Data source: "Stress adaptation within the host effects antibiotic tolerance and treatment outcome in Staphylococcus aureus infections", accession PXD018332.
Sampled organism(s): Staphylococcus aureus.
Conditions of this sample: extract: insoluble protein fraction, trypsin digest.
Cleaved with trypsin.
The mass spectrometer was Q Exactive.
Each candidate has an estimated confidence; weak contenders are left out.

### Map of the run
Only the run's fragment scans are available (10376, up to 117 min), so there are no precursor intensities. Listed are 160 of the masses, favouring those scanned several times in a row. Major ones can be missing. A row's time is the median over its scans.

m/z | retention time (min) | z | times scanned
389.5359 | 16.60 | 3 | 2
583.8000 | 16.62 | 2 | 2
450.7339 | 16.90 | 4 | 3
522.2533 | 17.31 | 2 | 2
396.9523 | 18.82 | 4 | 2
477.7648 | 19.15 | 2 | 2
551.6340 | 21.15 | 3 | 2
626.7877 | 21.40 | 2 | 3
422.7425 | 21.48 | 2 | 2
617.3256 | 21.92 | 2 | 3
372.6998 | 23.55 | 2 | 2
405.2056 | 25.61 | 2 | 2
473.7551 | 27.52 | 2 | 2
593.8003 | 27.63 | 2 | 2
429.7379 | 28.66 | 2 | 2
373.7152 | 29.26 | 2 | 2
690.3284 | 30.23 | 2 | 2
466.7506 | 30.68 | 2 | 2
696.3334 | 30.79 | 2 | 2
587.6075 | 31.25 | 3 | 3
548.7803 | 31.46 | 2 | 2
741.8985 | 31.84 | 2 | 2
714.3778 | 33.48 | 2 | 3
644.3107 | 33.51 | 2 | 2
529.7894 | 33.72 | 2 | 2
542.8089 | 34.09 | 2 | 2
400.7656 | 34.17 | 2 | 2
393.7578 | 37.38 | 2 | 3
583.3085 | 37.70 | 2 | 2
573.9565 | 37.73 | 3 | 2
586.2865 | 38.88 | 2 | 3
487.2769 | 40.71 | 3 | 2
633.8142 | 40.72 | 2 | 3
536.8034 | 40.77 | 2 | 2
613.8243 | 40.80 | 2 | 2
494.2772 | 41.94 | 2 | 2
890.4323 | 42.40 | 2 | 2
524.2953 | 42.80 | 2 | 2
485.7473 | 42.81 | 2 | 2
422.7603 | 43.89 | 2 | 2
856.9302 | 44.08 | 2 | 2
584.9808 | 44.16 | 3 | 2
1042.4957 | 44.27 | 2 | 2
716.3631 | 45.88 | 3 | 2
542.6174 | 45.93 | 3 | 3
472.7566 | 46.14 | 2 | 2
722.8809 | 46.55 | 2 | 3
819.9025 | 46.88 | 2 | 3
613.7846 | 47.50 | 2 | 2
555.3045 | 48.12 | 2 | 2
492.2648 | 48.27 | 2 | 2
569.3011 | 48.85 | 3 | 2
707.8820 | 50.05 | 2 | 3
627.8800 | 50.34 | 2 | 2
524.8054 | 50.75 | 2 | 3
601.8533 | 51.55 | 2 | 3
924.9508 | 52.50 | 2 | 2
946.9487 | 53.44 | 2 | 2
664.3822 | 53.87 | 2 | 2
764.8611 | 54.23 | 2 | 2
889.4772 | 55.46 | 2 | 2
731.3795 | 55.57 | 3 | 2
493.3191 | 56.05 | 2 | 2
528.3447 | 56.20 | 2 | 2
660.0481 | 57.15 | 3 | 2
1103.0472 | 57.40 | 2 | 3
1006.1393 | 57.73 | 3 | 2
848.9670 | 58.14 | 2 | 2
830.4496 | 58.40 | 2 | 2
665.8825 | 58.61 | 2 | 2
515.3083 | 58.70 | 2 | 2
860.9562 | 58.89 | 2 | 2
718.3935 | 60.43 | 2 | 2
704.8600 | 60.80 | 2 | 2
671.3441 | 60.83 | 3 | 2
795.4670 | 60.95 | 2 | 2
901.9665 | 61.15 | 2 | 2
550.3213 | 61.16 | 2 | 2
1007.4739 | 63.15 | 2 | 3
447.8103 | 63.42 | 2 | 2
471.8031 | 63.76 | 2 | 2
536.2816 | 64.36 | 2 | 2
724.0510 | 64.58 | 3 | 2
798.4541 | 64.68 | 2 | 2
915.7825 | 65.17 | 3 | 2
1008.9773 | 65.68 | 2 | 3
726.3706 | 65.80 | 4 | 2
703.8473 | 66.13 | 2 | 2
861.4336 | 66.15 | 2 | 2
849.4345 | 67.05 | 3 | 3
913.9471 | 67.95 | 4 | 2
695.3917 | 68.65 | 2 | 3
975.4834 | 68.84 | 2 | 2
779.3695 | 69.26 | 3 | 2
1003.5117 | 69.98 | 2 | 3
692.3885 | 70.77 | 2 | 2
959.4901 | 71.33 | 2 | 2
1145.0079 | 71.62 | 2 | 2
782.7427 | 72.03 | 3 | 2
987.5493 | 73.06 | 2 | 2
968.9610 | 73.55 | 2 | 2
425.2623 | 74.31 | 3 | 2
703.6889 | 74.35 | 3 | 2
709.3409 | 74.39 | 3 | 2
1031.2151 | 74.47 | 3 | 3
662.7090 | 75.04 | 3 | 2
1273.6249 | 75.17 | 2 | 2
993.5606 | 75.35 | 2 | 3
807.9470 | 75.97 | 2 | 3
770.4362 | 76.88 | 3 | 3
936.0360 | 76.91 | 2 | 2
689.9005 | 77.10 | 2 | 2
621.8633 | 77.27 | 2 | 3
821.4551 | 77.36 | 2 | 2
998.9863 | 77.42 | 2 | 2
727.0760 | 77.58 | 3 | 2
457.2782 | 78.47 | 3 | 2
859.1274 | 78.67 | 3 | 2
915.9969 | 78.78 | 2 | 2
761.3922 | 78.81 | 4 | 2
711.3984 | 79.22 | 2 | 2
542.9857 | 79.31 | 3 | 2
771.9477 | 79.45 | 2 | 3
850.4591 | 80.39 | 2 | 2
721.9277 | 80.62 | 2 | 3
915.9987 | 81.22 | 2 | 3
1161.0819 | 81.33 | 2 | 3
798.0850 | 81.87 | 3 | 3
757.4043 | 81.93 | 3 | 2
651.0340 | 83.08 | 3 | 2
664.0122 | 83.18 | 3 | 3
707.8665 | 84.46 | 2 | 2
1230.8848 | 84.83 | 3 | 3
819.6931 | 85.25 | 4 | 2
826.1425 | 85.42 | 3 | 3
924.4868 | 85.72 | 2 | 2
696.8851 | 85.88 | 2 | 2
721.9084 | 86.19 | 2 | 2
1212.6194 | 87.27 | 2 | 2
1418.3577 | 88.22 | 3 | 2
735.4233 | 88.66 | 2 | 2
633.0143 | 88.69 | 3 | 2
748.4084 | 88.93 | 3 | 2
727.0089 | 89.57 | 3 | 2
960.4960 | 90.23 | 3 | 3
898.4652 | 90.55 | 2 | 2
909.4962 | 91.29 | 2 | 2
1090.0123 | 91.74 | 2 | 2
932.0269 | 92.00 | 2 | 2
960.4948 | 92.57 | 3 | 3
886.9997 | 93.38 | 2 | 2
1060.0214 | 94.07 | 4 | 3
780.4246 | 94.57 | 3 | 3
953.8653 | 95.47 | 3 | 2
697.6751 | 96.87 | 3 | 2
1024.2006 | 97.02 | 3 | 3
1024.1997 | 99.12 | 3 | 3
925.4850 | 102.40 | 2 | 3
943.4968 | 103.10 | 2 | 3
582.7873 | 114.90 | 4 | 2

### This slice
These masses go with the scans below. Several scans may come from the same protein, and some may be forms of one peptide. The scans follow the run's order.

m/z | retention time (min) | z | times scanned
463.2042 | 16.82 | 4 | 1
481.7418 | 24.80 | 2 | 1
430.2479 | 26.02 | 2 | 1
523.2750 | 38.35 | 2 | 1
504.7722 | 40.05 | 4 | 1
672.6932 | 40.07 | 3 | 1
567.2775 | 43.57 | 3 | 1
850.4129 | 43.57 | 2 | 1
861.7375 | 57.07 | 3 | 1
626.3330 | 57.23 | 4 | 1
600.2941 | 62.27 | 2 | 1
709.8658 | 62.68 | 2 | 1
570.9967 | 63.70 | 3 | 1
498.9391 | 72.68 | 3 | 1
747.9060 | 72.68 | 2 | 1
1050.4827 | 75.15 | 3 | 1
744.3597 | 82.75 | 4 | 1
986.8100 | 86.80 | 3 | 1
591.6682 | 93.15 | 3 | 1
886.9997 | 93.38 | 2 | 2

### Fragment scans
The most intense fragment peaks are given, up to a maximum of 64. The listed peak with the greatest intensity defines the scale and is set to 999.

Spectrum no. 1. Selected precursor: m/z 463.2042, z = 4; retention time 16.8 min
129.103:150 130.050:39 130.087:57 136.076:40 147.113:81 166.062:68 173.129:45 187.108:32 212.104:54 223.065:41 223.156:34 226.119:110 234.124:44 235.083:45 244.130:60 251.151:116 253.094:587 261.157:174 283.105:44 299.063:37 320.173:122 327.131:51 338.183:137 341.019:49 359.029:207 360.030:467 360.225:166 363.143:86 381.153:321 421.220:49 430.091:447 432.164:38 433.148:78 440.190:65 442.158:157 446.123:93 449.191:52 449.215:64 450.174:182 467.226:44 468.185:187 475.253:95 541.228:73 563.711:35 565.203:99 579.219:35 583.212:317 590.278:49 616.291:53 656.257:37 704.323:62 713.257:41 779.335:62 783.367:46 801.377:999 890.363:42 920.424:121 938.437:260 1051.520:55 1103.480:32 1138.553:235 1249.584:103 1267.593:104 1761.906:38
Peptide call: DHQSDESIHPNDDVNK
Estimated probability: 0.99
Protein: a variant or close relative of Fumarate hydratase class II (fumC, P64172)
Peak assignments:
129.103 150 y(1)-H2O
130.050 39 ?
130.087 57 y(1)-NH3
136.076 40 ?
147.113 81 y(1)
166.062 68 ?
173.129 45 ?
187.108 32 ?
212.104 54 int(PN)
223.065 41 ?
223.156 34 int(IH-CO)
226.119 110 ?
234.124 44 ?
235.083 45 b(2)-H2O
244.130 60 y(2)-NH3
251.151 116 int(IH)
253.094 587 b(2)
261.157 174 y(2)
283.105 44 b(5)-H2O++
299.063 37 ?
320.173 122 int(SIH-H2O)
327.131 51 int(PND)
338.183 137 int(SIH)
341.019 49 ?
359.029 207 ?
360.030 467 ?
360.225 166 y(3)
363.143 86 b(3)-H2O
381.153 321 b(3)
421.220 49 ?
430.091 447 ?
432.164 38 ?
433.148 78 ?
440.190 65 a(4)
442.158 157 int(PNDD)
446.123 93 ?
449.191 52 ?
449.215 64 ?
450.174 182 b(4)-H2O
467.226 44 int(ESIH)
468.185 187 b(4)
475.253 95 y(4)
541.228 73 int(PNDDV)
563.711 35 ?
565.203 99 b(5)-H2O
579.219 35 ?
583.212 317 b(5)
590.278 49 y(5)
616.291 53 ?
656.257 37 ?
704.323 62 y(6)
713.257 41 ?
779.335 62 ?
783.367 46 y(7)-H2O
801.377 999 y(7)
890.363 42 ?
920.424 121 y(8)-H2O
938.437 260 y(8)
1051.520 55 y(9)
1103.480 32 ?
1138.553 235 y(10)
1249.584 103 y(11)-H2O
1267.593 104 y(11)
1761.906 38 ?

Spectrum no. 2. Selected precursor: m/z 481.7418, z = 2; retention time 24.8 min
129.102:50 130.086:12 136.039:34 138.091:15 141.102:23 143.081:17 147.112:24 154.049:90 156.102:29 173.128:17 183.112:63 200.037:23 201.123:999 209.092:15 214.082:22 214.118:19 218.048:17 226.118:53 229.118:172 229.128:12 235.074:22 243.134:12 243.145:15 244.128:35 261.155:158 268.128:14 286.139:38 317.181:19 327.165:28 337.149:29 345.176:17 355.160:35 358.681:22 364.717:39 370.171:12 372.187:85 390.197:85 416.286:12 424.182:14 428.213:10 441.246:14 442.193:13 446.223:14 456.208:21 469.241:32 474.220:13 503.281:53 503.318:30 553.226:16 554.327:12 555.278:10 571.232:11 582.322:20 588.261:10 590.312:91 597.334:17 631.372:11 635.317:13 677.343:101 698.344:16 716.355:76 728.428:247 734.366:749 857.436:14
Peptide call: DLGSSIENK
Estimated probability: 0.99
Protein: Hypoxanthine-guanine phosphoribosyltransferase (hpt, P65827)
Peak assignments:
129.102 50 y(1)-H2O
130.086 12 y(1)-NH3
136.039 34 ?
138.091 15 ?
141.102 23 ?
143.081 17 ?
147.112 24 y(1)
154.049 90 ?
156.102 29 ?
173.128 17 ?
183.112 63 ?
200.037 23 ?
201.123 999 a(2)
209.092 15 ?
214.082 22 ?
214.118 19 ?
218.048 17 ?
226.118 53 ?
229.118 172 b(2)
229.128 12 ?
235.074 22 ?
243.134 12 int(IE)
243.145 15 y(2)-H2O
244.128 35 y(2)-NH3
261.155 158 y(2)
268.128 14 b(3)-H2O
286.139 38 b(3)
317.181 19 ?
327.165 28 ?
337.149 29 ?
345.176 17 int(LGSS)
355.160 35 b(4)-H2O
358.681 22 y(7)-H2O++
364.717 39 ?
370.171 12 ?
372.187 85 y(3)-H2O
390.197 85 y(3)
416.286 12 ?
424.182 14 ?
428.213 10 ?
441.246 14 ?
442.193 13 b(5)-H2O
446.223 14 ?
456.208 21 ?
469.241 32 ?
474.220 13 ?
503.281 53 y(4)
503.318 30 ?
553.226 16 ?
554.327 12 ?
555.278 10 b(6)-H2O
571.232 11 ?
582.322 20 ?
588.261 10 ?
590.312 91 y(5)
597.334 17 ?
631.372 11 ?
635.317 13 ?
677.343 101 y(6)
698.344 16 ?
716.355 76 y(7)-H2O
728.428 247 ?
734.366 749 y(7)
857.436 14 ?

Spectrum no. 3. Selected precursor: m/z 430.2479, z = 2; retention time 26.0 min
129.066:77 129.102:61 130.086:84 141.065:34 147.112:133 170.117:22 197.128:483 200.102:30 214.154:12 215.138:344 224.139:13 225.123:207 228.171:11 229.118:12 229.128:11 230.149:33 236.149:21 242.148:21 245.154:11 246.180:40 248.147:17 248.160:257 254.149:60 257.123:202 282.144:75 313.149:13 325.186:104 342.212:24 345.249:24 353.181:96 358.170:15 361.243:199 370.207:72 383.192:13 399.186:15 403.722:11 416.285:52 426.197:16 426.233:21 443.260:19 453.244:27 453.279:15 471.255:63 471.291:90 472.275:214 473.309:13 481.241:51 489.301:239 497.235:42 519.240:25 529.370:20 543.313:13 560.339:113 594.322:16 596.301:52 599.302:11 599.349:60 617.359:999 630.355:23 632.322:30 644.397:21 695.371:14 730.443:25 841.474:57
Peptide call: ELGAQLTK
Estimated probability: 0.99
Protein: Hypoxanthine-guanine phosphoribosyltransferase (hpt, P65827)
Peak assignments:
129.066 77 int(GA)
129.102 61 y(1)-H2O
130.086 84 y(1)-NH3
141.065 34 ?
147.112 133 y(1)
170.117 22 ?
197.128 483 ?
200.102 30 int(AQ)
214.154 12 int(QL-CO)
215.138 344 a(2)
224.139 13 ?
225.123 207 b(2)-H2O
228.171 11 ?
229.118 12 ?
229.128 11 ?
230.149 33 y(2)-H2O
236.149 21 y(4)-H2O++
242.148 21 int(QL)
245.154 11 y(4)++
246.180 40 ?
248.147 17 ?
248.160 257 y(2)
254.149 60 ?
257.123 202 int(GAQ)
282.144 75 b(3)-H2O
313.149 13 ?
325.186 104 ?
342.212 24 ?
345.249 24 ?
353.181 96 b(4)-H2O
358.170 15 ?
361.243 199 y(3)
370.207 72 int(LGAQ)
383.192 13 ?
399.186 15 ?
403.722 11 ?
416.285 52 ?
426.197 16 ?
426.233 21 ?
443.260 19 ?
453.244 27 ?
453.279 15 ?
471.255 63 ?
471.291 90 y(4)-H2O
472.275 214 y(4)-NH3
473.309 13 ?
481.241 51 b(5)-H2O
489.301 239 y(4)
497.235 42 ?
519.240 25 ?
529.370 20 ?
543.313 13 y(5)-NH3
560.339 113 y(5)
594.322 16 b(6)-H2O
596.301 52 ?
599.302 11 ?
599.349 60 y(6)-H2O
617.359 999 y(6)
630.355 23 ?
632.322 30 ?
644.397 21 ?
695.371 14 b(7)-H2O
730.443 25 y(7)
841.474 57 ?

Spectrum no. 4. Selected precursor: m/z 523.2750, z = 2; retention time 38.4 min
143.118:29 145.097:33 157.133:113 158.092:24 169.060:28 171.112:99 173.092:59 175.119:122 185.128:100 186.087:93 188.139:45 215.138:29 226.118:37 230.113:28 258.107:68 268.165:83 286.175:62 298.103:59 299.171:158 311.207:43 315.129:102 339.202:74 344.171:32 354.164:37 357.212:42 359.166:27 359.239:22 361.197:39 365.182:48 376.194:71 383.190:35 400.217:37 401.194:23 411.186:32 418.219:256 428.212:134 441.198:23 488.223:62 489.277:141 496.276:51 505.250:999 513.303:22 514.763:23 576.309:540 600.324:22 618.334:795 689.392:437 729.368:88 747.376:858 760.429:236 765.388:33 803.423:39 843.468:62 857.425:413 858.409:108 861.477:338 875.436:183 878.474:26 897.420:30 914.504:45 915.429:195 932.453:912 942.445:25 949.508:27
Peptide call: LGQEISGWR
Estimated probability: 0.99
Protein: Fumarate hydratase class II (fumC, P64172)
Peak assignments:
143.118 29 a(2)
145.097 33 ?
157.133 113 ?
158.092 24 y(1)-NH3
169.060 28 ?
171.112 99 b(2)
173.092 59 ?
175.119 122 y(1)
185.128 100 ?
186.087 93 int(GQ)
188.139 45 ?
215.138 29 ?
226.118 37 ?
230.113 28 int(QE-CO)
258.107 68 int(QE)
268.165 83 ?
286.175 62 ?
298.103 59 ?
299.171 158 b(3)
311.207 43 ?
315.129 102 int(GQE)
339.202 74 ?
344.171 32 y(2)-NH3
354.164 37 ?
357.212 42 ?
359.166 27 ?
359.239 22 ?
361.197 39 y(2)
365.182 48 ?
376.194 71 ?
383.190 35 ?
400.217 37 a(4)
401.194 23 y(3)-NH3
411.186 32 b(4)-NH3
418.219 256 y(3)
428.212 134 b(4)
441.198 23 ?
488.223 62 y(4)-NH3
489.277 141 ?
496.276 51 ?
505.250 999 y(4)
513.303 22 ?
514.763 23 prec-NH3++
576.309 540 ?
600.324 22 y(5)-H2O
618.334 795 y(5)
689.392 437 ?
729.368 88 y(6)-H2O
747.376 858 y(6)
760.429 236 ?
765.388 33 ?
803.423 39 ?
843.468 62 ?
857.425 413 y(7)-H2O
858.409 108 y(7)-NH3
861.477 338 ?
875.436 183 y(7)
878.474 26 ?
897.420 30 ?
914.504 45 ?
915.429 195 y(8)-NH3
932.453 912 y(8)
942.445 25 ?
949.508 27 ?

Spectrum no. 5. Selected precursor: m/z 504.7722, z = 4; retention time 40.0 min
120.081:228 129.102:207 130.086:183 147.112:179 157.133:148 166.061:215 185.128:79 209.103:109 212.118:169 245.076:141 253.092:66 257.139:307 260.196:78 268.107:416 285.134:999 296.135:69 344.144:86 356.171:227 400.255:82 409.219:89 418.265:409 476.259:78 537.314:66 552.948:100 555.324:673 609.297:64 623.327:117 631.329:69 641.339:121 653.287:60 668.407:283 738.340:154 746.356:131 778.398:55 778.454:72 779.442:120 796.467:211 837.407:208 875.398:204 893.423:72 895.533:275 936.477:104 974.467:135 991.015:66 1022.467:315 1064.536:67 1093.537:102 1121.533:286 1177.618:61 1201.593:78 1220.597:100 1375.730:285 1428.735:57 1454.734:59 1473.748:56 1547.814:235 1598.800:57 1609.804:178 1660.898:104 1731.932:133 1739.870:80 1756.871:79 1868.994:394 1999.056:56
Peptide call: FHALTAHDEVVQLHGTLK
Estimated probability: 0.99
Protein: Fumarate hydratase class II (fumC, P64172)
Peak assignments:
120.081 228 imm F
129.102 207 y(1)-H2O
130.086 183 y(1)-NH3
147.112 179 y(1)
157.133 148 int(AL-CO)
166.061 215 ?
185.128 79 int(AL)
209.103 109 int(HA)
212.118 169 ?
245.076 141 int(DE)
253.092 66 int(HD)
257.139 307 a(2)
260.196 78 y(2)
268.107 416 ?
285.134 999 b(2)
296.135 69 int(HGT)
344.144 86 int(DEV)
356.171 227 b(3)
400.255 82 y(4)-H2O
409.219 89 int(LHGT)
418.265 409 y(4)
476.259 78 ?
537.314 66 y(5)-H2O
552.948 100 ?
555.324 673 y(5)
609.297 64 ?
623.327 117 b(6)-H2O
631.329 69 ?
641.339 121 b(6)
653.287 60 ?
668.407 283 y(6)
738.340 154 ?
746.356 131 ?
778.398 55 b(7)
778.454 72 y(7)-H2O
779.442 120 y(7)-NH3
796.467 211 y(7)
837.407 208 ?
875.398 204 ?
893.423 72 b(8)
895.533 275 y(8)
936.477 104 ?
974.467 135 ?
991.015 66 ?
1022.467 315 b(9)
1064.536 67 ?
1093.537 102 a(10)
1121.533 286 b(10)
1177.618 61 ?
1201.593 78 ?
1220.597 100 b(11)
1375.730 285 y(12)
1428.735 57 ?
1454.734 59 ?
1473.748 56 ?
1547.814 235 y(14)
1598.800 57 b(14)
1609.804 178 ?
1660.898 104 y(15)
1731.932 133 y(16)
1739.870 80 ?
1756.871 79 b(16)
1868.994 394 y(17)
1999.056 56 ?

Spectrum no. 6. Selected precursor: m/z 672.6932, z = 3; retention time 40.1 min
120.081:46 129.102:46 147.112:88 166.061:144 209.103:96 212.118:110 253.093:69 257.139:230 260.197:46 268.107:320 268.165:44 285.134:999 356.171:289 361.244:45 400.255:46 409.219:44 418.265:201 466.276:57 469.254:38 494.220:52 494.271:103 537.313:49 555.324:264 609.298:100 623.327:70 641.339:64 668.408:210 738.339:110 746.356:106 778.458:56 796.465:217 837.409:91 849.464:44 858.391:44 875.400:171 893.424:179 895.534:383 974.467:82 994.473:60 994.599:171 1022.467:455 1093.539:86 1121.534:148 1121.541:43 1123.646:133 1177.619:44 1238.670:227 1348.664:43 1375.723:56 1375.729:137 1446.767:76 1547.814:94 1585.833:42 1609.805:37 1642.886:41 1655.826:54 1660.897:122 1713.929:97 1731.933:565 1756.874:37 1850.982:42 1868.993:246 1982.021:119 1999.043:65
The same neutral mass as scan 5, in a different charge state and at about the same time. The peaks in common include scan 5's y(6), y(7), y(8), y(12), y(14), y(15), y(16) and y(17).
Peptide call: FHALTAHDEVVQLHGTLK
Estimated probability: 0.99
Protein: Fumarate hydratase class II (fumC, P64172)
Peak assignments:
120.081 46 imm F
129.102 46 y(1)-H2O
147.112 88 y(1)
166.061 144 ?
209.103 96 int(HA)
212.118 110 ?
253.093 69 int(HD)
257.139 230 a(2)
260.197 46 y(2)
268.107 320 ?
268.165 44 ?
285.134 999 b(2)
356.171 289 b(3)
361.244 45 y(3)
400.255 46 y(4)-H2O
409.219 44 int(LHGT)
418.265 201 y(4)
466.276 57 ?
469.254 38 b(4)
494.220 52 ?
494.271 103 ?
537.313 49 y(5)-H2O
555.324 264 y(5)
609.298 100 ?
623.327 70 b(6)-H2O
641.339 64 b(6)
668.408 210 y(6)
738.339 110 ?
746.356 106 ?
778.458 56 y(7)-H2O
796.465 217 y(7)
837.409 91 ?
849.464 44 ?
858.391 44 ?
875.400 171 ?
893.424 179 b(8)
895.534 383 y(8)
974.467 82 ?
994.473 60 a(9)
994.599 171 y(9)
1022.467 455 b(9)
1093.539 86 a(10)
1121.534 148 b(10)
1121.541 43 ?
1123.646 133 y(10)
1177.619 44 ?
1238.670 227 y(11)
1348.664 43 b(12)
1375.723 56 ?
1375.729 137 y(12)
1446.767 76 y(13)
1547.814 94 y(14)
1585.833 42 ?
1609.805 37 ?
1642.886 41 y(15)-H2O
1655.826 54 b(15)
1660.897 122 y(15)
1713.929 97 y(16)-H2O
1731.933 565 y(16)
1756.874 37 b(16)
1850.982 42 y(17)-H2O
1868.993 246 y(17)
1982.021 119 ?
1999.043 65 ?

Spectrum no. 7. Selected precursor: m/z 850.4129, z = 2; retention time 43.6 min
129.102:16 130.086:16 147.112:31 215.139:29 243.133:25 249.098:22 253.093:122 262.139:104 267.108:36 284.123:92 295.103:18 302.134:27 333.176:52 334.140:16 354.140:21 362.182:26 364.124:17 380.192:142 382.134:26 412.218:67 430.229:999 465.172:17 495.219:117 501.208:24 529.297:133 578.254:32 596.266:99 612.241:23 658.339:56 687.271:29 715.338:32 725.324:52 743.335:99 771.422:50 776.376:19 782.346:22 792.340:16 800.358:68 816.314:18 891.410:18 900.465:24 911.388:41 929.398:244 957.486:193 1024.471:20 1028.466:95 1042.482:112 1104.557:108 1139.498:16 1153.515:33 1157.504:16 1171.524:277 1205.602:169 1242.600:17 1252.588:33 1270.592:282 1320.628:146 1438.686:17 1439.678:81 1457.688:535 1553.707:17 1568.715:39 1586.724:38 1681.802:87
Peptide call: IEHDTFGEIEVPADK
Estimated probability: 0.99
Protein: Fumarate hydratase class II (fumC, P64172)
Peak assignments:
129.102 16 y(1)-H2O
130.086 16 y(1)-NH3
147.112 31 y(1)
215.139 29 a(2)
243.133 25 b(2)
249.098 22 int(EH-H2O)
253.093 122 int(HD)
262.139 104 y(2)
267.108 36 int(EH)
284.123 92 int(PAD)
295.103 18 ?
302.134 27 ?
333.176 52 y(3)
334.140 16 int(FGE)
354.140 21 int(HDT)
362.182 26 b(3)-H2O
364.124 17 int(EHD-H2O)
380.192 142 b(3)
382.134 26 int(EHD)
412.218 67 y(4)-H2O
430.229 999 y(4)
465.172 17 ?
495.219 117 b(4)
501.208 24 int(HDTF)
529.297 133 y(5)
578.254 32 b(5)-H2O
596.266 99 b(5)
612.241 23 ?
658.339 56 y(6)
687.271 29 ?
715.338 32 a(6)
725.324 52 b(6)-H2O
743.335 99 b(6)
771.422 50 y(7)
776.376 19 ?
782.346 22 b(7)-H2O
792.340 16 ?
800.358 68 b(7)
816.314 18 ?
891.410 18 ?
900.465 24 y(8)
911.388 41 b(8)-H2O
929.398 244 b(8)
957.486 193 y(9)
1024.471 20 b(9)-H2O
1028.466 95 ?
1042.482 112 b(9)
1104.557 108 y(10)
1139.498 16 ?
1153.515 33 b(10)-H2O
1157.504 16 ?
1171.524 277 b(10)
1205.602 169 y(11)
1242.600 17 a(11)
1252.588 33 b(11)-H2O
1270.592 282 b(11)
1320.628 146 y(12)
1438.686 17 b(13)
1439.678 81 y(13)-H2O
1457.688 535 y(13)
1553.707 17 b(14)
1568.715 39 y(14)-H2O
1586.724 38 y(14)
1681.802 87 ?

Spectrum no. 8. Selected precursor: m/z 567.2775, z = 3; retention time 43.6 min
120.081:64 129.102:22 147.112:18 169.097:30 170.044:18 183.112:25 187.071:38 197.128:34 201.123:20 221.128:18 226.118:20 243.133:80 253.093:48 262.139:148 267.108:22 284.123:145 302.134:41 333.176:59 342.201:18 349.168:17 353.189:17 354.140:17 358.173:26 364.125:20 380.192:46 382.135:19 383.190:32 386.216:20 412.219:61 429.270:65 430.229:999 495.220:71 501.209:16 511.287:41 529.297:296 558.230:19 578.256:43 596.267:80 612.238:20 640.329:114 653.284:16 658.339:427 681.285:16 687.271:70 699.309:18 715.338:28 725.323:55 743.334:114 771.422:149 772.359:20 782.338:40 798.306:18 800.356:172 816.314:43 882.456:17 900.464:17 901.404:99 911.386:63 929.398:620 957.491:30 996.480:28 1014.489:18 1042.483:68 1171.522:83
Same neutral mass as scan 7, at another charge and at about the same time. Shared peaks include scan 7's y(2), y(3), y(4), y(5), y(6), y(7), y(8) and y(9).
Peptide call: IEHDTFGEIEVPADK
Estimated probability: 0.99
Protein: Fumarate hydratase class II (fumC, P64172)
Peak assignments:
120.081 64 imm F
129.102 22 y(1)-H2O
147.112 18 y(1)
169.097 30 int(PA)
170.044 18 ?
183.112 25 ?
187.071 38 int(GE)
197.128 34 int(VP)
201.123 20 ?
221.128 18 ?
226.118 20 ?
243.133 80 b(2)
253.093 48 int(HD)
262.139 148 y(2)
267.108 22 int(EH)
284.123 145 int(PAD)
302.134 41 ?
333.176 59 y(3)
342.201 18 int(IEV)
349.168 17 ?
353.189 17 ?
354.140 17 int(HDT)
358.173 26 ?
364.125 20 int(EHD-H2O)
380.192 46 b(3)
382.135 19 int(EHD)
383.190 32 int(VPAD)
386.216 20 y(7)++
412.219 61 y(4)-H2O
429.270 65 ?
430.229 999 y(4)
495.220 71 b(4)
501.209 16 int(HDTF)
511.287 41 y(5)-H2O
529.297 296 y(5)
558.230 19 ?
578.256 43 b(5)-H2O
596.267 80 b(5)
612.238 20 ?
640.329 114 y(6)-H2O
653.284 16 ?
658.339 427 y(6)
681.285 16 ?
687.271 70 ?
699.309 18 ?
715.338 28 a(6)
725.323 55 b(6)-H2O
743.334 114 b(6)
771.422 149 y(7)
772.359 20 a(7)
782.338 40 b(7)-H2O
798.306 18 ?
800.356 172 b(7)
816.314 43 ?
882.456 17 y(8)-H2O
900.464 17 y(8)
901.404 99 a(8)
911.386 63 b(8)-H2O
929.398 620 b(8)
957.491 30 y(9)
996.480 28 ?
1014.489 18 a(9)
1042.483 68 b(9)
1171.522 83 b(10)

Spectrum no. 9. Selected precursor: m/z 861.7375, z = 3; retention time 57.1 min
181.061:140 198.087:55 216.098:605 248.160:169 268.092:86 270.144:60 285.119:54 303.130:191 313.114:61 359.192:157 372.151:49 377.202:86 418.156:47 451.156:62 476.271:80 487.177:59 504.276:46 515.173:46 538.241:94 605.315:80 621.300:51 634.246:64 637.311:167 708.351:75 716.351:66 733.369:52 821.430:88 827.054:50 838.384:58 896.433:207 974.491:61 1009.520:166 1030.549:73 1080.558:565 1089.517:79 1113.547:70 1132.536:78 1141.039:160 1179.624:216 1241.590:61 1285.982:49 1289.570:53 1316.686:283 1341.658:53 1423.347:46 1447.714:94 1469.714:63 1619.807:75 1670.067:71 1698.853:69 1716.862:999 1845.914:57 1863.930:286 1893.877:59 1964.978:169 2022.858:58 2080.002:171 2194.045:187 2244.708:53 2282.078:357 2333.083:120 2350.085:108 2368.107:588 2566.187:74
Peptide call: SQSSNDTFPTAMHVALYQEVETK
Estimated probability: 0.99
Protein: Fumarate hydratase class II (fumC, P64172)
Peak assignments:
181.061 140 ?
198.087 55 b(2)-H2O
216.098 605 b(2)
248.160 169 y(2)
268.092 86 ?
270.144 60 int(PTA)
285.119 54 b(3)-H2O
303.130 191 b(3)
313.114 61 ?
359.192 157 y(3)-H2O
372.151 49 b(4)-H2O
377.202 86 y(3)
418.156 47 int(SNDT)
451.156 62 ?
476.271 80 y(4)
487.177 59 b(5)-NH3
504.276 46 ?
515.173 46 ?
538.241 94 int(PTAMH)
605.315 80 y(5)
621.300 51 ?
634.246 64 ?
637.311 167 int(PTAMHV)
708.351 75 ?
716.351 66 y(6)-NH3
733.369 52 y(6)
821.430 88 ?
827.054 50 ?
838.384 58 ?
896.433 207 y(7)
974.491 61 ?
1009.520 166 y(8)
1030.549 73 ?
1080.558 565 y(9)
1089.517 79 ?
1113.547 70 ?
1132.536 78 y(20)-NH3++
1141.039 160 y(20)++
1179.624 216 y(10)
1241.590 61 ?
1285.982 49 ?
1289.570 53 ?
1316.686 283 y(11)
1341.658 53 ?
1423.347 46 ?
1447.714 94 y(12)
1469.714 63 ?
1619.807 75 y(14)
1670.067 71 ?
1698.853 69 y(15)-H2O
1716.862 999 y(15)
1845.914 57 y(16)-H2O
1863.930 286 y(16)
1893.877 59 ?
1964.978 169 y(17)
2022.858 58 ?
2080.002 171 y(18)
2194.045 187 y(19)
2244.708 53 ?
2282.078 357 ?
2333.083 120 ?
2350.085 108 y(21)-H2O
2368.107 588 y(21)
2566.187 74 ?

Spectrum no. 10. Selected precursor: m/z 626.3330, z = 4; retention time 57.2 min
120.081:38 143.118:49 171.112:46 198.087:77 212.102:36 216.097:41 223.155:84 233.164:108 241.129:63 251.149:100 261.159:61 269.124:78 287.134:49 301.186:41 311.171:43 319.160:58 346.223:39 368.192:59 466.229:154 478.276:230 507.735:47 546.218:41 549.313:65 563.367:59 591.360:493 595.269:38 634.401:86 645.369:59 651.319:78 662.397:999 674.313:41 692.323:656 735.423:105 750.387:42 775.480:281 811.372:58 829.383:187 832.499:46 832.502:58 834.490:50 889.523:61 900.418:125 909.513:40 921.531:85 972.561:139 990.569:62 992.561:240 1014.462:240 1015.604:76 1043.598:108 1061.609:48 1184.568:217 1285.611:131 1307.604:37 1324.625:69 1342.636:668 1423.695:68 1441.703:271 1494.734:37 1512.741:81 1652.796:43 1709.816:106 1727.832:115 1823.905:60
Peptide call: HILNLAIGGTAVGTGINAHPEFGDK
Estimated probability: 0.99
Protein: Fumarate hydratase class II (fumC, P64172)
Peak assignments:
120.081 38 imm F
143.118 49 int(IG-CO)
171.112 46 int(IG)
198.087 77 int(GGT-H2O)
212.102 36 ?
216.097 41 int(GGT)
223.155 84 a(2)
233.164 108 ?
241.129 63 ?
251.149 100 b(2)
261.159 61 ?
269.124 78 ?
287.134 49 int(GGTA)
301.186 41 ?
311.171 43 ?
319.160 58 y(3)
346.223 39 b(3)-H2O
368.192 59 ?
466.229 154 y(4)
478.276 230 b(4)
507.735 47 y(9)++
546.218 41 int(PEFGD)
549.313 65 ?
563.367 59 a(5)
591.360 493 b(5)
595.269 38 y(5)
634.401 86 a(6)
645.369 59 b(6)-NH3
651.319 78 ?
662.397 999 b(6)
674.313 41 y(6)-H2O
692.323 656 y(6)
735.423 105 ?
750.387 42 ?
775.480 281 b(7)
811.372 58 y(7)-H2O
829.383 187 y(7)
832.499 46 ?
832.502 58 b(8)
834.490 50 ?
889.523 61 b(9)
900.418 125 y(8)
909.513 40 ?
921.531 85 ?
972.561 139 b(10)-H2O
990.569 62 b(10)
992.561 240 ?
1014.462 240 y(9)
1015.604 76 ?
1043.598 108 b(11)-H2O
1061.609 48 b(11)
1184.568 217 y(11)
1285.611 131 y(12)
1307.604 37 ?
1324.625 69 y(13)-H2O
1342.636 668 y(13)
1423.695 68 y(14)-H2O
1441.703 271 y(14)
1494.734 37 y(15)-H2O
1512.741 81 y(15)
1652.796 43 y(17)-H2O
1709.816 106 y(18)-H2O
1727.832 115 y(18)
1823.905 60 ?

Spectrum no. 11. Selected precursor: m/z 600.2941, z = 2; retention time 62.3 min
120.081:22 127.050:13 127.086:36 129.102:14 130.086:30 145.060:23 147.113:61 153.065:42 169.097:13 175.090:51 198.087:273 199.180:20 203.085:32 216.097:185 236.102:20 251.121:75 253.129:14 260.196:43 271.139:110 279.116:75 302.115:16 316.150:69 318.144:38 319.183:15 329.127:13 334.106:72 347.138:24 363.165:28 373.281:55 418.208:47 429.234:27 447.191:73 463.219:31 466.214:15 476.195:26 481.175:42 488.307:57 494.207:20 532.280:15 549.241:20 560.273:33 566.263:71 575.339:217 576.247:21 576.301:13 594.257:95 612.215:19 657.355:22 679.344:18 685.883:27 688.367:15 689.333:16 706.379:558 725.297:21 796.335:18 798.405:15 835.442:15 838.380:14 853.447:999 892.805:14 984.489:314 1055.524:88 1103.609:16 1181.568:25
Peptide call: GSAMFMSDLIK
Estimated probability: 0.99
Protein: Hypoxanthine-guanine phosphoribosyltransferase (hpt, P65827)
Peak assignments:
120.081 22 imm F
127.050 13 b(2)-H2O
127.086 36 ?
129.102 14 y(1)-H2O
130.086 30 y(1)-NH3
145.060 23 b(2)
147.113 61 y(1)
153.065 42 ?
169.097 13 ?
175.090 51 int(AM-CO)
198.087 273 b(3)-H2O
199.180 20 ?
203.085 32 int(AM)
216.097 185 b(3)
236.102 20 ?
251.121 75 int(MF-CO)
253.129 14 ?
260.196 43 y(2)
271.139 110 ?
279.116 75 int(MF)
302.115 16 ?
316.150 69 int(SDL)
318.144 38 ?
319.183 15 ?
329.127 13 b(4)-H2O
334.106 72 int(MSD)
347.138 24 b(4)
363.165 28 ?
373.281 55 y(3)
418.208 47 ?
429.234 27 int(SDLI)
447.191 73 int(MSDL)
463.219 31 ?
466.214 15 a(5)
476.195 26 b(5)-H2O
481.175 42 int(FMSD)
488.307 57 y(4)
494.207 20 b(5)
532.280 15 ?
549.241 20 ?
560.273 33 ?
566.263 71 ?
575.339 217 y(5)
576.247 21 ?
576.301 13 ?
594.257 95 ?
612.215 19 ?
657.355 22 ?
679.344 18 ?
685.883 27 ?
688.367 15 y(6)-H2O
689.333 16 ?
706.379 558 y(6)
725.297 21 ?
796.335 18 ?
798.405 15 ?
835.442 15 y(7)-H2O
838.380 14 ?
853.447 999 y(7)
892.805 14 ?
984.489 314 y(8)
1055.524 88 y(9)
1103.609 16 ?
1181.568 25 ?

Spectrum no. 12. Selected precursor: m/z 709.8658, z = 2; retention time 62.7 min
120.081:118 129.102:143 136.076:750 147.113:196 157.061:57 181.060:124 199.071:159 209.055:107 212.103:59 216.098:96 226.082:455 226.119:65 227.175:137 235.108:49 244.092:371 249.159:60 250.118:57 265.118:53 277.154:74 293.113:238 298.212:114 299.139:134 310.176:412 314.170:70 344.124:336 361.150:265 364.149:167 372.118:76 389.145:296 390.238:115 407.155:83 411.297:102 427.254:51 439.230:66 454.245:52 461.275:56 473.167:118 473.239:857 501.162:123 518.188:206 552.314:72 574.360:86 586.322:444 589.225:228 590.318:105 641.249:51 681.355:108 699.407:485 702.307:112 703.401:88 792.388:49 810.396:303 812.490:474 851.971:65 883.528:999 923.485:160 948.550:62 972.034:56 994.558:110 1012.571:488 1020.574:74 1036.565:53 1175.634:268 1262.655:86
Peptide call: ENYEALLIYYK
Estimated probability: 0.99
Protein: Uncharacterized protein SAV1055 (SAV1055, P0A0Q1)
Peak assignments:
120.081 118 ?
129.102 143 y(1)-H2O
136.076 750 imm Y
147.113 196 y(1)
157.061 57 ?
181.060 124 ?
199.071 159 ?
209.055 107 ?
212.103 59 ?
216.098 96 a(2)
226.082 455 b(2)-H2O
226.119 65 ?
227.175 137 int(LL)
235.108 49 ?
244.092 371 b(2)
249.159 60 int(IY-CO)
250.118 57 ?
265.118 53 int(YE-CO)
277.154 74 int(IY)
293.113 238 int(YE)
298.212 114 int(ALL)
299.139 134 ?
310.176 412 y(2)
314.170 70 int(EAL)
344.124 336 ?
361.150 265 ?
364.149 167 int(YEA)
372.118 76 ?
389.145 296 b(3)-H2O
390.238 115 int(LIY)
407.155 83 b(3)
411.297 102 int(ALLI)
427.254 51 int(EALL)
439.230 66 ?
454.245 52 ?
461.275 56 ?
473.167 118 ?
473.239 857 y(3)
501.162 123 ?
518.188 206 b(4)-H2O
552.314 72 ?
574.360 86 ?
586.322 444 y(4)
589.225 228 b(5)-H2O
590.318 105 ?
641.249 51 ?
681.355 108 ?
699.407 485 y(5)
702.307 112 b(6)-H2O
703.401 88 ?
792.388 49 ?
810.396 303 ?
812.490 474 y(6)
851.971 65 ?
883.528 999 y(7)
923.485 160 ?
948.550 62 ?
972.034 56 ?
994.558 110 y(8)-H2O
1012.571 488 y(8)
1020.574 74 ?
1036.565 53 ?
1175.634 268 y(9)
1262.655 86 ?

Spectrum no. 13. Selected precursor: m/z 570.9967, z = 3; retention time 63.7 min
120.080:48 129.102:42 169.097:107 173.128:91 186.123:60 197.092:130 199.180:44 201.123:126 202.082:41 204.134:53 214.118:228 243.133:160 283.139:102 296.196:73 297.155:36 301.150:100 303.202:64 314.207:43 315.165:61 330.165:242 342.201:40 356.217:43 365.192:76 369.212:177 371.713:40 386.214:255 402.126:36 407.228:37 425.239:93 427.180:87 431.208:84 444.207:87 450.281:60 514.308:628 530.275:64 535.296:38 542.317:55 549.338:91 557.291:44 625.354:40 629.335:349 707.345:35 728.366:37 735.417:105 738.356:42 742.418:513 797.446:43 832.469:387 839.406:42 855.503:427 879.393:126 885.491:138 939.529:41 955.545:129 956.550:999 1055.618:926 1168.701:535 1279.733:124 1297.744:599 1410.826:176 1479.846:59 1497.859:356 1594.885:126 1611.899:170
Peptide call: VNSLEIVTLLDKPNR
Estimated probability: 0.99
Protein: Hypoxanthine-guanine phosphoribosyltransferase (hpt, P65827)
Peak assignments:
120.080 48 ?
129.102 42 ?
169.097 107 ?
173.128 91 int(SL-CO)
186.123 60 a(2)
197.092 130 b(2)-NH3
199.180 44 ?
201.123 126 int(SL)
202.082 41 int(NS)
204.134 53 ?
214.118 228 b(2)
243.133 160 int(LE)
283.139 102 b(3)-H2O
296.196 73 int(IVT-H2O)
297.155 36 int(NSL-H2O)
301.150 100 b(3)
303.202 64 ?
314.207 43 int(IVT)
315.165 61 int(NSL)
330.165 242 int(SLE)
342.201 40 int(EIV)
356.217 43 int(LEI)
365.192 76 ?
369.212 177 ?
371.713 40 y(6)++
386.214 255 y(3)
402.126 36 ?
407.228 37 ?
425.239 93 ?
427.180 87 ?
431.208 84 ?
444.207 87 int(NSLE)
450.281 60 ?
514.308 628 y(4)
530.275 64 ?
535.296 38 ?
542.317 55 ?
549.338 91 ?
557.291 44 ?
625.354 40 ?
629.335 349 y(5)
707.345 35 ?
728.366 37 ?
735.417 105 ?
738.356 42 ?
742.418 513 y(6)
797.446 43 y(14)-H2O++
832.469 387 ?
839.406 42 ?
855.503 427 y(7)
879.393 126 ?
885.491 138 ?
939.529 41 y(8)-NH3
955.545 129 ?
956.550 999 y(8)
1055.618 926 y(9)
1168.701 535 y(10)
1279.733 124 y(11)-H2O
1297.744 599 y(11)
1410.826 176 y(12)
1479.846 59 y(13)-H2O
1497.859 356 y(13)
1594.885 126 y(14)-NH3
1611.899 170 y(14)
Probable co-eluting peptide: HGLGIGGDGDPWFVVGK (3+, m/z 570.96): y(2) 204.134, y(3) 303.202, b(4) 365.192, b(6) 535.296, y(5) 549.338, b(8) 707.345, y(6) 735.417, y(7) 832.469, b(10) 879.393

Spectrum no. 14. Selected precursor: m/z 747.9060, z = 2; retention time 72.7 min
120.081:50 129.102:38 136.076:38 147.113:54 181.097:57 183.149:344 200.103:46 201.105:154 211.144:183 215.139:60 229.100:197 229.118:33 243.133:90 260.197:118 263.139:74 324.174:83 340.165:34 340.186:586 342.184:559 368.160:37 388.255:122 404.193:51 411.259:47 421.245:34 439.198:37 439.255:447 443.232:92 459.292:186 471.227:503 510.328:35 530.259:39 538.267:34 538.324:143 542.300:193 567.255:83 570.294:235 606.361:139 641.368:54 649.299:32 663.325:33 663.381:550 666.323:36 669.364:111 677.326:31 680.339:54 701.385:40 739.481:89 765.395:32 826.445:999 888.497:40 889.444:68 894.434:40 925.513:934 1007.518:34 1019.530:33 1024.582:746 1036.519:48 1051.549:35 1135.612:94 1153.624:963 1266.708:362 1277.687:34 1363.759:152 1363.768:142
Peptide call: MPIEVVYGFAQLK
Estimated probability: 0.99
Protein: Fumarate hydratase class II (fumC, P64172)
Peak assignments:
120.081 50 imm F
129.102 38 y(1)-H2O
136.076 38 imm Y
147.113 54 y(1)
181.097 57 ?
183.149 344 int(PI-CO)
200.103 46 int(AQ)
201.105 154 a(2)
211.144 183 int(PI)
215.139 60 int(IE-CO)
229.100 197 b(2)
229.118 33 int(EV)
243.133 90 int(IE)
260.197 118 y(2)
263.139 74 int(VY)
324.174 83 b(3)-H2O
340.165 34 ?
340.186 586 int(PIE)
342.184 559 b(3)
368.160 37 int(YGF)
388.255 122 y(3)
404.193 51 int(GFAQ)
411.259 47 ?
421.245 34 ?
439.198 37 int(YGFA)
439.255 447 int(PIEV)
443.232 92 a(4)
459.292 186 y(4)
471.227 503 b(4)
510.328 35 ?
530.259 39 ?
538.267 34 ?
538.324 143 int(PIEVV)
542.300 193 a(5)
567.255 83 ?
570.294 235 b(5)
606.361 139 y(5)
641.368 54 a(6)
649.299 32 ?
663.325 33 ?
663.381 550 y(6)
666.323 36 ?
669.364 111 b(6)
677.326 31 ?
680.339 54 ?
701.385 40 int(PIEVVY)
739.481 89 ?
765.395 32 ?
826.445 999 y(7)
888.497 40 ?
889.444 68 b(8)
894.434 40 ?
925.513 934 y(8)
1007.518 34 ?
1019.530 33 ?
1024.582 746 y(9)
1036.519 48 b(9)
1051.549 35 ?
1135.612 94 y(10)-H2O
1153.624 963 y(10)
1266.708 362 y(11)
1277.687 34 ?
1363.759 152 y(12)
1363.768 142 ?

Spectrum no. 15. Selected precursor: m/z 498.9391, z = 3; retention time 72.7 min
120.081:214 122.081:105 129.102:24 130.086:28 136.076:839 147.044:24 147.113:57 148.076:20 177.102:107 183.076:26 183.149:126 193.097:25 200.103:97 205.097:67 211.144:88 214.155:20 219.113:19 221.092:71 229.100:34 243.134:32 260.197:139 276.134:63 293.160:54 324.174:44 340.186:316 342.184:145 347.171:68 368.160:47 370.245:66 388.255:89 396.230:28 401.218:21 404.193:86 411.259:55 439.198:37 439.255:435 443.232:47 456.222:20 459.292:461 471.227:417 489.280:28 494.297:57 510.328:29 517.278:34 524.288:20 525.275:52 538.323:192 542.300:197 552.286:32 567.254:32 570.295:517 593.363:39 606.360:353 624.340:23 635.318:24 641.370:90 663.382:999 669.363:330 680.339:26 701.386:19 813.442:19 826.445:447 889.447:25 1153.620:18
Same neutral mass as scan 14, at another charge and at about the same time. Recurring here: that scan's y(1), y(2), y(3), y(4), y(5), y(6), y(7) and y(10).
Peptide call: MPIEVVYGFAQLK
Estimated probability: 0.99
Protein: Fumarate hydratase class II (fumC, P64172)
Peak assignments:
120.081 214 imm F
122.081 105 ?
129.102 24 y(1)-H2O
130.086 28 y(1)-NH3
136.076 839 imm Y
147.044 24 ?
147.113 57 y(1)
148.076 20 ?
177.102 107 int(GF-CO)
183.076 26 ?
183.149 126 int(PI-CO)
193.097 25 int(YG-CO)
200.103 97 int(AQ)
205.097 67 int(GF)
211.144 88 int(PI)
214.155 20 ?
219.113 19 int(FA)
221.092 71 int(YG)
229.100 34 b(2)
243.134 32 int(IE)
260.197 139 y(2)
276.134 63 int(GFA)
293.160 54 ?
324.174 44 b(3)-H2O
340.186 316 int(PIE)
342.184 145 b(3)
347.171 68 int(FAQ)
368.160 47 int(YGF)
370.245 66 y(3)-H2O
388.255 89 y(3)
396.230 28 ?
401.218 21 ?
404.193 86 int(GFAQ)
411.259 55 ?
439.198 37 int(YGFA)
439.255 435 int(PIEV)
443.232 47 a(4)
456.222 20 ?
459.292 461 y(4)
471.227 417 b(4)
489.280 28 ?
494.297 57 ?
510.328 29 ?
517.278 34 ?
524.288 20 ?
525.275 52 ?
538.323 192 int(PIEVV)
542.300 197 a(5)
552.286 32 b(5)-H2O
567.254 32 ?
570.295 517 b(5)
593.363 39 ?
606.360 353 y(5)
624.340 23 ?
635.318 24 ?
641.370 90 a(6)
663.382 999 y(6)
669.363 330 b(6)
680.339 26 ?
701.386 19 int(PIEVVY)
813.442 19 ?
826.445 447 y(7)
889.447 25 b(8)
1153.620 18 y(10)

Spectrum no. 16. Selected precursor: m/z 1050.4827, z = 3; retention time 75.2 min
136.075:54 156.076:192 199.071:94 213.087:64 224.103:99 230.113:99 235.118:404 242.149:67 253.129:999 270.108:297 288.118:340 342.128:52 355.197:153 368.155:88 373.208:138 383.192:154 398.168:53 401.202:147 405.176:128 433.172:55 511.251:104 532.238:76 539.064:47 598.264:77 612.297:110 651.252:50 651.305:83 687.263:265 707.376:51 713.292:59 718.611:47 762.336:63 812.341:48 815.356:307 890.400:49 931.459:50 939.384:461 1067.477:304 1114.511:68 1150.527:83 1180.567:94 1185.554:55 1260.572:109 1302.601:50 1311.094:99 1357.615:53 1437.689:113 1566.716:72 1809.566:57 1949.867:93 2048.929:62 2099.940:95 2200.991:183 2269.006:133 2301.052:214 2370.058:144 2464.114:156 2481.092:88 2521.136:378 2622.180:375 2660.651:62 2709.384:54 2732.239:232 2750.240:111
Peptide call: ESAIQTGYVTEEQFEAWIKPEDMVDPH
Estimated probability: 0.99
Protein: Fumarate hydratase class II (fumC, P64172)
Peak assignments:
136.075 54 imm Y
156.076 192 y(1)
199.071 94 b(2)-H2O
213.087 64 int(DP)
224.103 99 ?
230.113 99 int(QT)
235.118 404 y(2)-H2O
242.149 67 int(IQ)
253.129 999 y(2)
270.108 297 b(3)-H2O
288.118 340 b(3)
342.128 52 int(PED)
355.197 153 int(KPE)
368.155 88 y(3)
373.208 138 a(4)
383.192 154 b(4)-H2O
398.168 53 ?
401.202 147 b(4)
405.176 128 int(EQF)
433.172 55 ?
511.251 104 b(5)-H2O
532.238 76 ?
539.064 47 ?
598.264 77 y(5)
612.297 110 b(6)-H2O
651.252 50 ?
651.305 83 ?
687.263 265 int(PEDMVD)
707.376 51 ?
713.292 59 y(6)
718.611 47 ?
762.336 63 ?
812.341 48 ?
815.356 307 ?
890.400 49 ?
931.459 50 b(9)-H2O
939.384 461 y(8)
1067.477 304 y(9)
1114.511 68 ?
1150.527 83 y(19)++
1180.567 94 y(10)
1185.554 55 ?
1260.572 109 y(21)++
1302.601 50 ?
1311.094 99 y(22)++
1357.615 53 ?
1437.689 113 y(12)
1566.716 72 y(13)
1809.566 57 ?
1949.867 93 ?
2048.929 62 ?
2099.940 95 y(17)
2200.991 183 y(18)
2269.006 133 ?
2301.052 214 ?
2370.058 144 ?
2464.114 156 ?
2481.092 88 ?
2521.136 378 ?
2622.180 375 ?
2660.651 62 ?
2709.384 54 ?
2732.239 232 ?
2750.240 111 ?

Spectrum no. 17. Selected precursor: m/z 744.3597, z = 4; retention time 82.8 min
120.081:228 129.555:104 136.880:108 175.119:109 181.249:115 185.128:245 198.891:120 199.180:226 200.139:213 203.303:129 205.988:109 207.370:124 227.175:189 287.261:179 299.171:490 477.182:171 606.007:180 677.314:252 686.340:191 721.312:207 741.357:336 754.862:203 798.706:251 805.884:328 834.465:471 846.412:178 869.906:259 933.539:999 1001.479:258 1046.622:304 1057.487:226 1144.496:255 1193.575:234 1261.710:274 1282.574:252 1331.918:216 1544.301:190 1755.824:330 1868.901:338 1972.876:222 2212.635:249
Peptide call: IANINGMFNMLEQQIIHSQDM[Oxidation]AHFR
Estimated probability: 0.90
Protein: Uncharacterized protein SAV1055 (SAV1055, P0A0Q1)
Peak assignments:
120.081 228 imm F
129.555 104 ?
136.880 108 ?
175.119 109 y(1)
181.249 115 ?
185.128 245 b(2)
198.891 120 ?
199.180 226 ?
200.139 213 ?
203.303 129 ?
205.988 109 ?
207.370 124 ?
227.175 189 ?
287.261 179 ?
299.171 490 b(3)
477.182 171 ?
606.007 180 ?
677.314 252 y(5)
686.340 191 ?
721.312 207 ?
741.357 336 y(12)-NH3++
754.862 203 ?
798.706 251 ?
805.884 328 ?
834.465 471 ?
846.412 178 ?
869.906 259 y(14)-NH3++
933.539 999 ?
1001.479 258 ?
1046.622 304 ?
1057.487 226 y(17)++
1144.496 255 y(9)
1193.575 234 y(10)-CH4SO
1261.710 274 ?
1282.574 252 ?
1331.918 216 ?
1544.301 190 ?
1755.824 330 y(14)
1868.901 338 y(15)
1972.876 222 ?
2212.635 249 ?

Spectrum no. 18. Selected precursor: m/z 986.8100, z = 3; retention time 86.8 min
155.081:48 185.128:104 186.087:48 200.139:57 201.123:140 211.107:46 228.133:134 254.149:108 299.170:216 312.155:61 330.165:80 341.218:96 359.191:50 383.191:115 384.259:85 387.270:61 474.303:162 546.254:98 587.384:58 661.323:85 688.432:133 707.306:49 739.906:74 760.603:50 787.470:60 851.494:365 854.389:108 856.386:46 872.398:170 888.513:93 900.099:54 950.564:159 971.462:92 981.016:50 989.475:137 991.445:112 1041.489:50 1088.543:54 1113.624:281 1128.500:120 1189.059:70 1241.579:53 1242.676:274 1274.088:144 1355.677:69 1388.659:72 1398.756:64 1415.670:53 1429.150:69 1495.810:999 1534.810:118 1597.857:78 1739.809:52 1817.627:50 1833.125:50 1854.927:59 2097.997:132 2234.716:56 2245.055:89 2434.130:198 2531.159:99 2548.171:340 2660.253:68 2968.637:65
Against scan 17, this peptide measures about 16.00 Da lighter. The peaks in common include scan 17's b(2) and b(3). Shifted by that mass: scan 17's y(5) to 661.323, y(9) to 1128.500, y(14) to 1739.809.
Peptide call: IANINGMFNMLEQQIIHSQDMAHFR
Estimated probability: 0.90
Protein: Uncharacterized protein SAV1055 (SAV1055, P0A0Q1)
Peak assignments:
155.081 48 ?
185.128 104 b(2)
186.087 48 ?
200.139 57 ?
201.123 140 ?
211.107 46 ?
228.133 134 ?
254.149 108 ?
299.170 216 b(3)
312.155 61 ?
330.165 80 ?
341.218 96 ?
359.191 50 ?
383.191 115 ?
384.259 85 ?
387.270 61 ?
474.303 162 ?
546.254 98 ?
587.384 58 ?
661.323 85 y(5)
688.432 133 ?
707.306 49 ?
739.906 74 ?
760.603 50 ?
787.470 60 ?
851.494 365 ?
854.389 108 ?
856.386 46 ?
872.398 170 ?
888.513 93 ?
900.099 54 ?
950.564 159 ?
971.462 92 ?
981.016 50 ?
989.475 137 ?
991.445 112 y(8)
1041.489 50 ?
1088.543 54 ?
1113.624 281 ?
1128.500 120 y(9)
1189.059 70 ?
1241.579 53 y(10)
1242.676 274 ?
1274.088 144 y(21)++
1355.677 69 ?
1388.659 72 ?
1398.756 64 ?
1415.670 53 ?
1429.150 69 ?
1495.810 999 ?
1534.810 118 ?
1597.857 78 ?
1739.809 52 y(14)
1817.627 50 ?
1833.125 50 ?
1854.927 59 ?
2097.997 132 y(17)
2234.716 56 ?
2245.055 89 y(18)
2434.130 198 ?
2531.159 99 ?
2548.171 340 ?
2660.253 68 y(22)
2968.637 65 ?

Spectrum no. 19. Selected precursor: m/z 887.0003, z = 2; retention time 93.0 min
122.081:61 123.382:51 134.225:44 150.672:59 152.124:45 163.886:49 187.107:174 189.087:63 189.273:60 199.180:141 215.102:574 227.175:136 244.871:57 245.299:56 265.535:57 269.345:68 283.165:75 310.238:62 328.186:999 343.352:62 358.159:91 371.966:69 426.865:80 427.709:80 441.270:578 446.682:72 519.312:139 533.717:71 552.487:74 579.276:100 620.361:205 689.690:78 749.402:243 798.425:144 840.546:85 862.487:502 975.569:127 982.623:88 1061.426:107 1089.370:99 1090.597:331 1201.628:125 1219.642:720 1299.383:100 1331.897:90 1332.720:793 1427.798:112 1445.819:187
Peptide call: DVLIIEDILETGTTLK
Estimated probability: 0.99
Protein: Hypoxanthine-guanine phosphoribosyltransferase (hpt, P65827)
Peak assignments:
122.081 61 ?
123.382 51 ?
134.225 44 ?
150.672 59 ?
152.124 45 ?
163.886 49 ?
187.107 174 a(2)
189.087 63 ?
189.273 60 ?
199.180 141 int(LI-CO)
215.102 574 b(2)
227.175 136 int(LI)
244.871 57 ?
245.299 56 ?
265.535 57 ?
269.345 68 ?
283.165 75 ?
310.238 62 ?
328.186 999 b(3)
343.352 62 ?
358.159 91 int(IED)
371.966 69 ?
426.865 80 ?
427.709 80 ?
441.270 578 b(4)
446.682 72 ?
519.312 139 y(5)
533.717 71 ?
552.487 74 ?
579.276 100 ?
620.361 205 y(6)
689.690 78 ?
749.402 243 y(7)
798.425 144 b(7)
840.546 85 ?
862.487 502 y(8)
975.569 127 y(9)
982.623 88 ?
1061.426 107 ?
1089.370 99 ?
1090.597 331 y(10)
1201.628 125 y(11)-H2O
1219.642 720 y(11)
1299.383 100 ?
1331.897 90 ?
1332.720 793 y(12)
1427.798 112 y(13)-H2O
1445.819 187 y(13)

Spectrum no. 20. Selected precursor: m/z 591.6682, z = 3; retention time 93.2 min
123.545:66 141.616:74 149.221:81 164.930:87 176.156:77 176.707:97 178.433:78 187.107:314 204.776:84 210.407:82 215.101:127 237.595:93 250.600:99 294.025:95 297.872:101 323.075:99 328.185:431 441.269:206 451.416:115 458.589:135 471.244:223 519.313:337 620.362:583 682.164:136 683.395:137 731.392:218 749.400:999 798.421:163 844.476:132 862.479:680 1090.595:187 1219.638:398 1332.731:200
The same neutral mass as scan 19, in a different charge state and at about the same time. Recurring here: that scan's b(7), y(5), y(6), y(7), y(8), y(10), y(11) and y(12).
Peptide call: DVLIIEDILETGTTLK
Estimated probability: 0.99
Protein: Hypoxanthine-guanine phosphoribosyltransferase (hpt, P65827)
Peak assignments:
123.545 66 ?
141.616 74 ?
149.221 81 ?
164.930 87 ?
176.156 77 ?
176.707 97 ?
178.433 78 ?
187.107 314 a(2)
204.776 84 ?
210.407 82 ?
215.101 127 b(2)
237.595 93 ?
250.600 99 ?
294.025 95 ?
297.872 101 ?
323.075 99 ?
328.185 431 b(3)
441.269 206 b(4)
451.416 115 ?
458.589 135 ?
471.244 223 int(IIED)
519.313 337 y(5)
620.362 583 y(6)
682.164 136 ?
683.395 137 b(6)
731.392 218 y(7)-H2O
749.400 999 y(7)
798.421 163 b(7)
844.476 132 y(8)-H2O
862.479 680 y(8)
1090.595 187 y(10)
1219.638 398 y(11)
1332.731 200 y(12)

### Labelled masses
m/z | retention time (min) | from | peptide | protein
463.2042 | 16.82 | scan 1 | DHQSDESIHPNDDVNK | a variant or close relative of fumC
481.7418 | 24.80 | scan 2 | DLGSSIENK | hpt
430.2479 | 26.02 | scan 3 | ELGAQLTK | hpt
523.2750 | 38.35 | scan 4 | LGQEISGWR | fumC
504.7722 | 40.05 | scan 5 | FHALTAHDEVVQLHGTLK | fumC
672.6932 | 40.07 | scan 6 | FHALTAHDEVVQLHGTLK | fumC
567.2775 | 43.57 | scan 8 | IEHDTFGEIEVPADK | fumC
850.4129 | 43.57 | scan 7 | IEHDTFGEIEVPADK | fumC
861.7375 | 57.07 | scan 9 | SQSSNDTFPTAMHVALYQEVETK | fumC
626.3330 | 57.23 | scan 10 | HILNLAIGGTAVGTGINAHPEFGDK | fumC
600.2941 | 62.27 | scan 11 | GSAMFMSDLIK | hpt
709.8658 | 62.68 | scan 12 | ENYEALLIYYK | SAV1055
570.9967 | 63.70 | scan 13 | VNSLEIVTLLDKPNR | hpt
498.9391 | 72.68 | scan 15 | MPIEVVYGFAQLK | fumC
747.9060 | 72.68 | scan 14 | MPIEVVYGFAQLK | fumC
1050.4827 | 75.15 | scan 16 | ESAIQTGYVTEEQFEAWIKPEDMVDPH | fumC
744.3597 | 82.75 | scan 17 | IANINGMFNMLEQQIIHSQDM[Oxidation]AHFR | SAV1055
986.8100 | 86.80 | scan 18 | IANINGMFNMLEQQIIHSQDMAHFR | SAV1055
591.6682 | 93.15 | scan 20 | DVLIIEDILETGTTLK | hpt
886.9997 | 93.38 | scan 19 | DVLIIEDILETGTTLK | hpt

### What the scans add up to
- Scans 1, 4, 5, 6, 7, 8, 9, 10, 14, 15 and 16: 8 peptides of Fumarate hydratase class II (fumC, P64172) or of its close relatives.
- Scans 2, 3, 11, 13, 19 and 20: 5 peptides of Hypoxanthine-guanine phosphoribosyltransferase (hpt, P65827). These scans cover residues 21-28, 43-53, 84-108 and 119-133 of its 179 residues.
- Scans 12, 17 and 18: 2 peptides of Uncharacterized protein SAV1055 (SAV1055, P0A0Q1). These scans cover residues 9-33 and 45-55 of its 156 residues.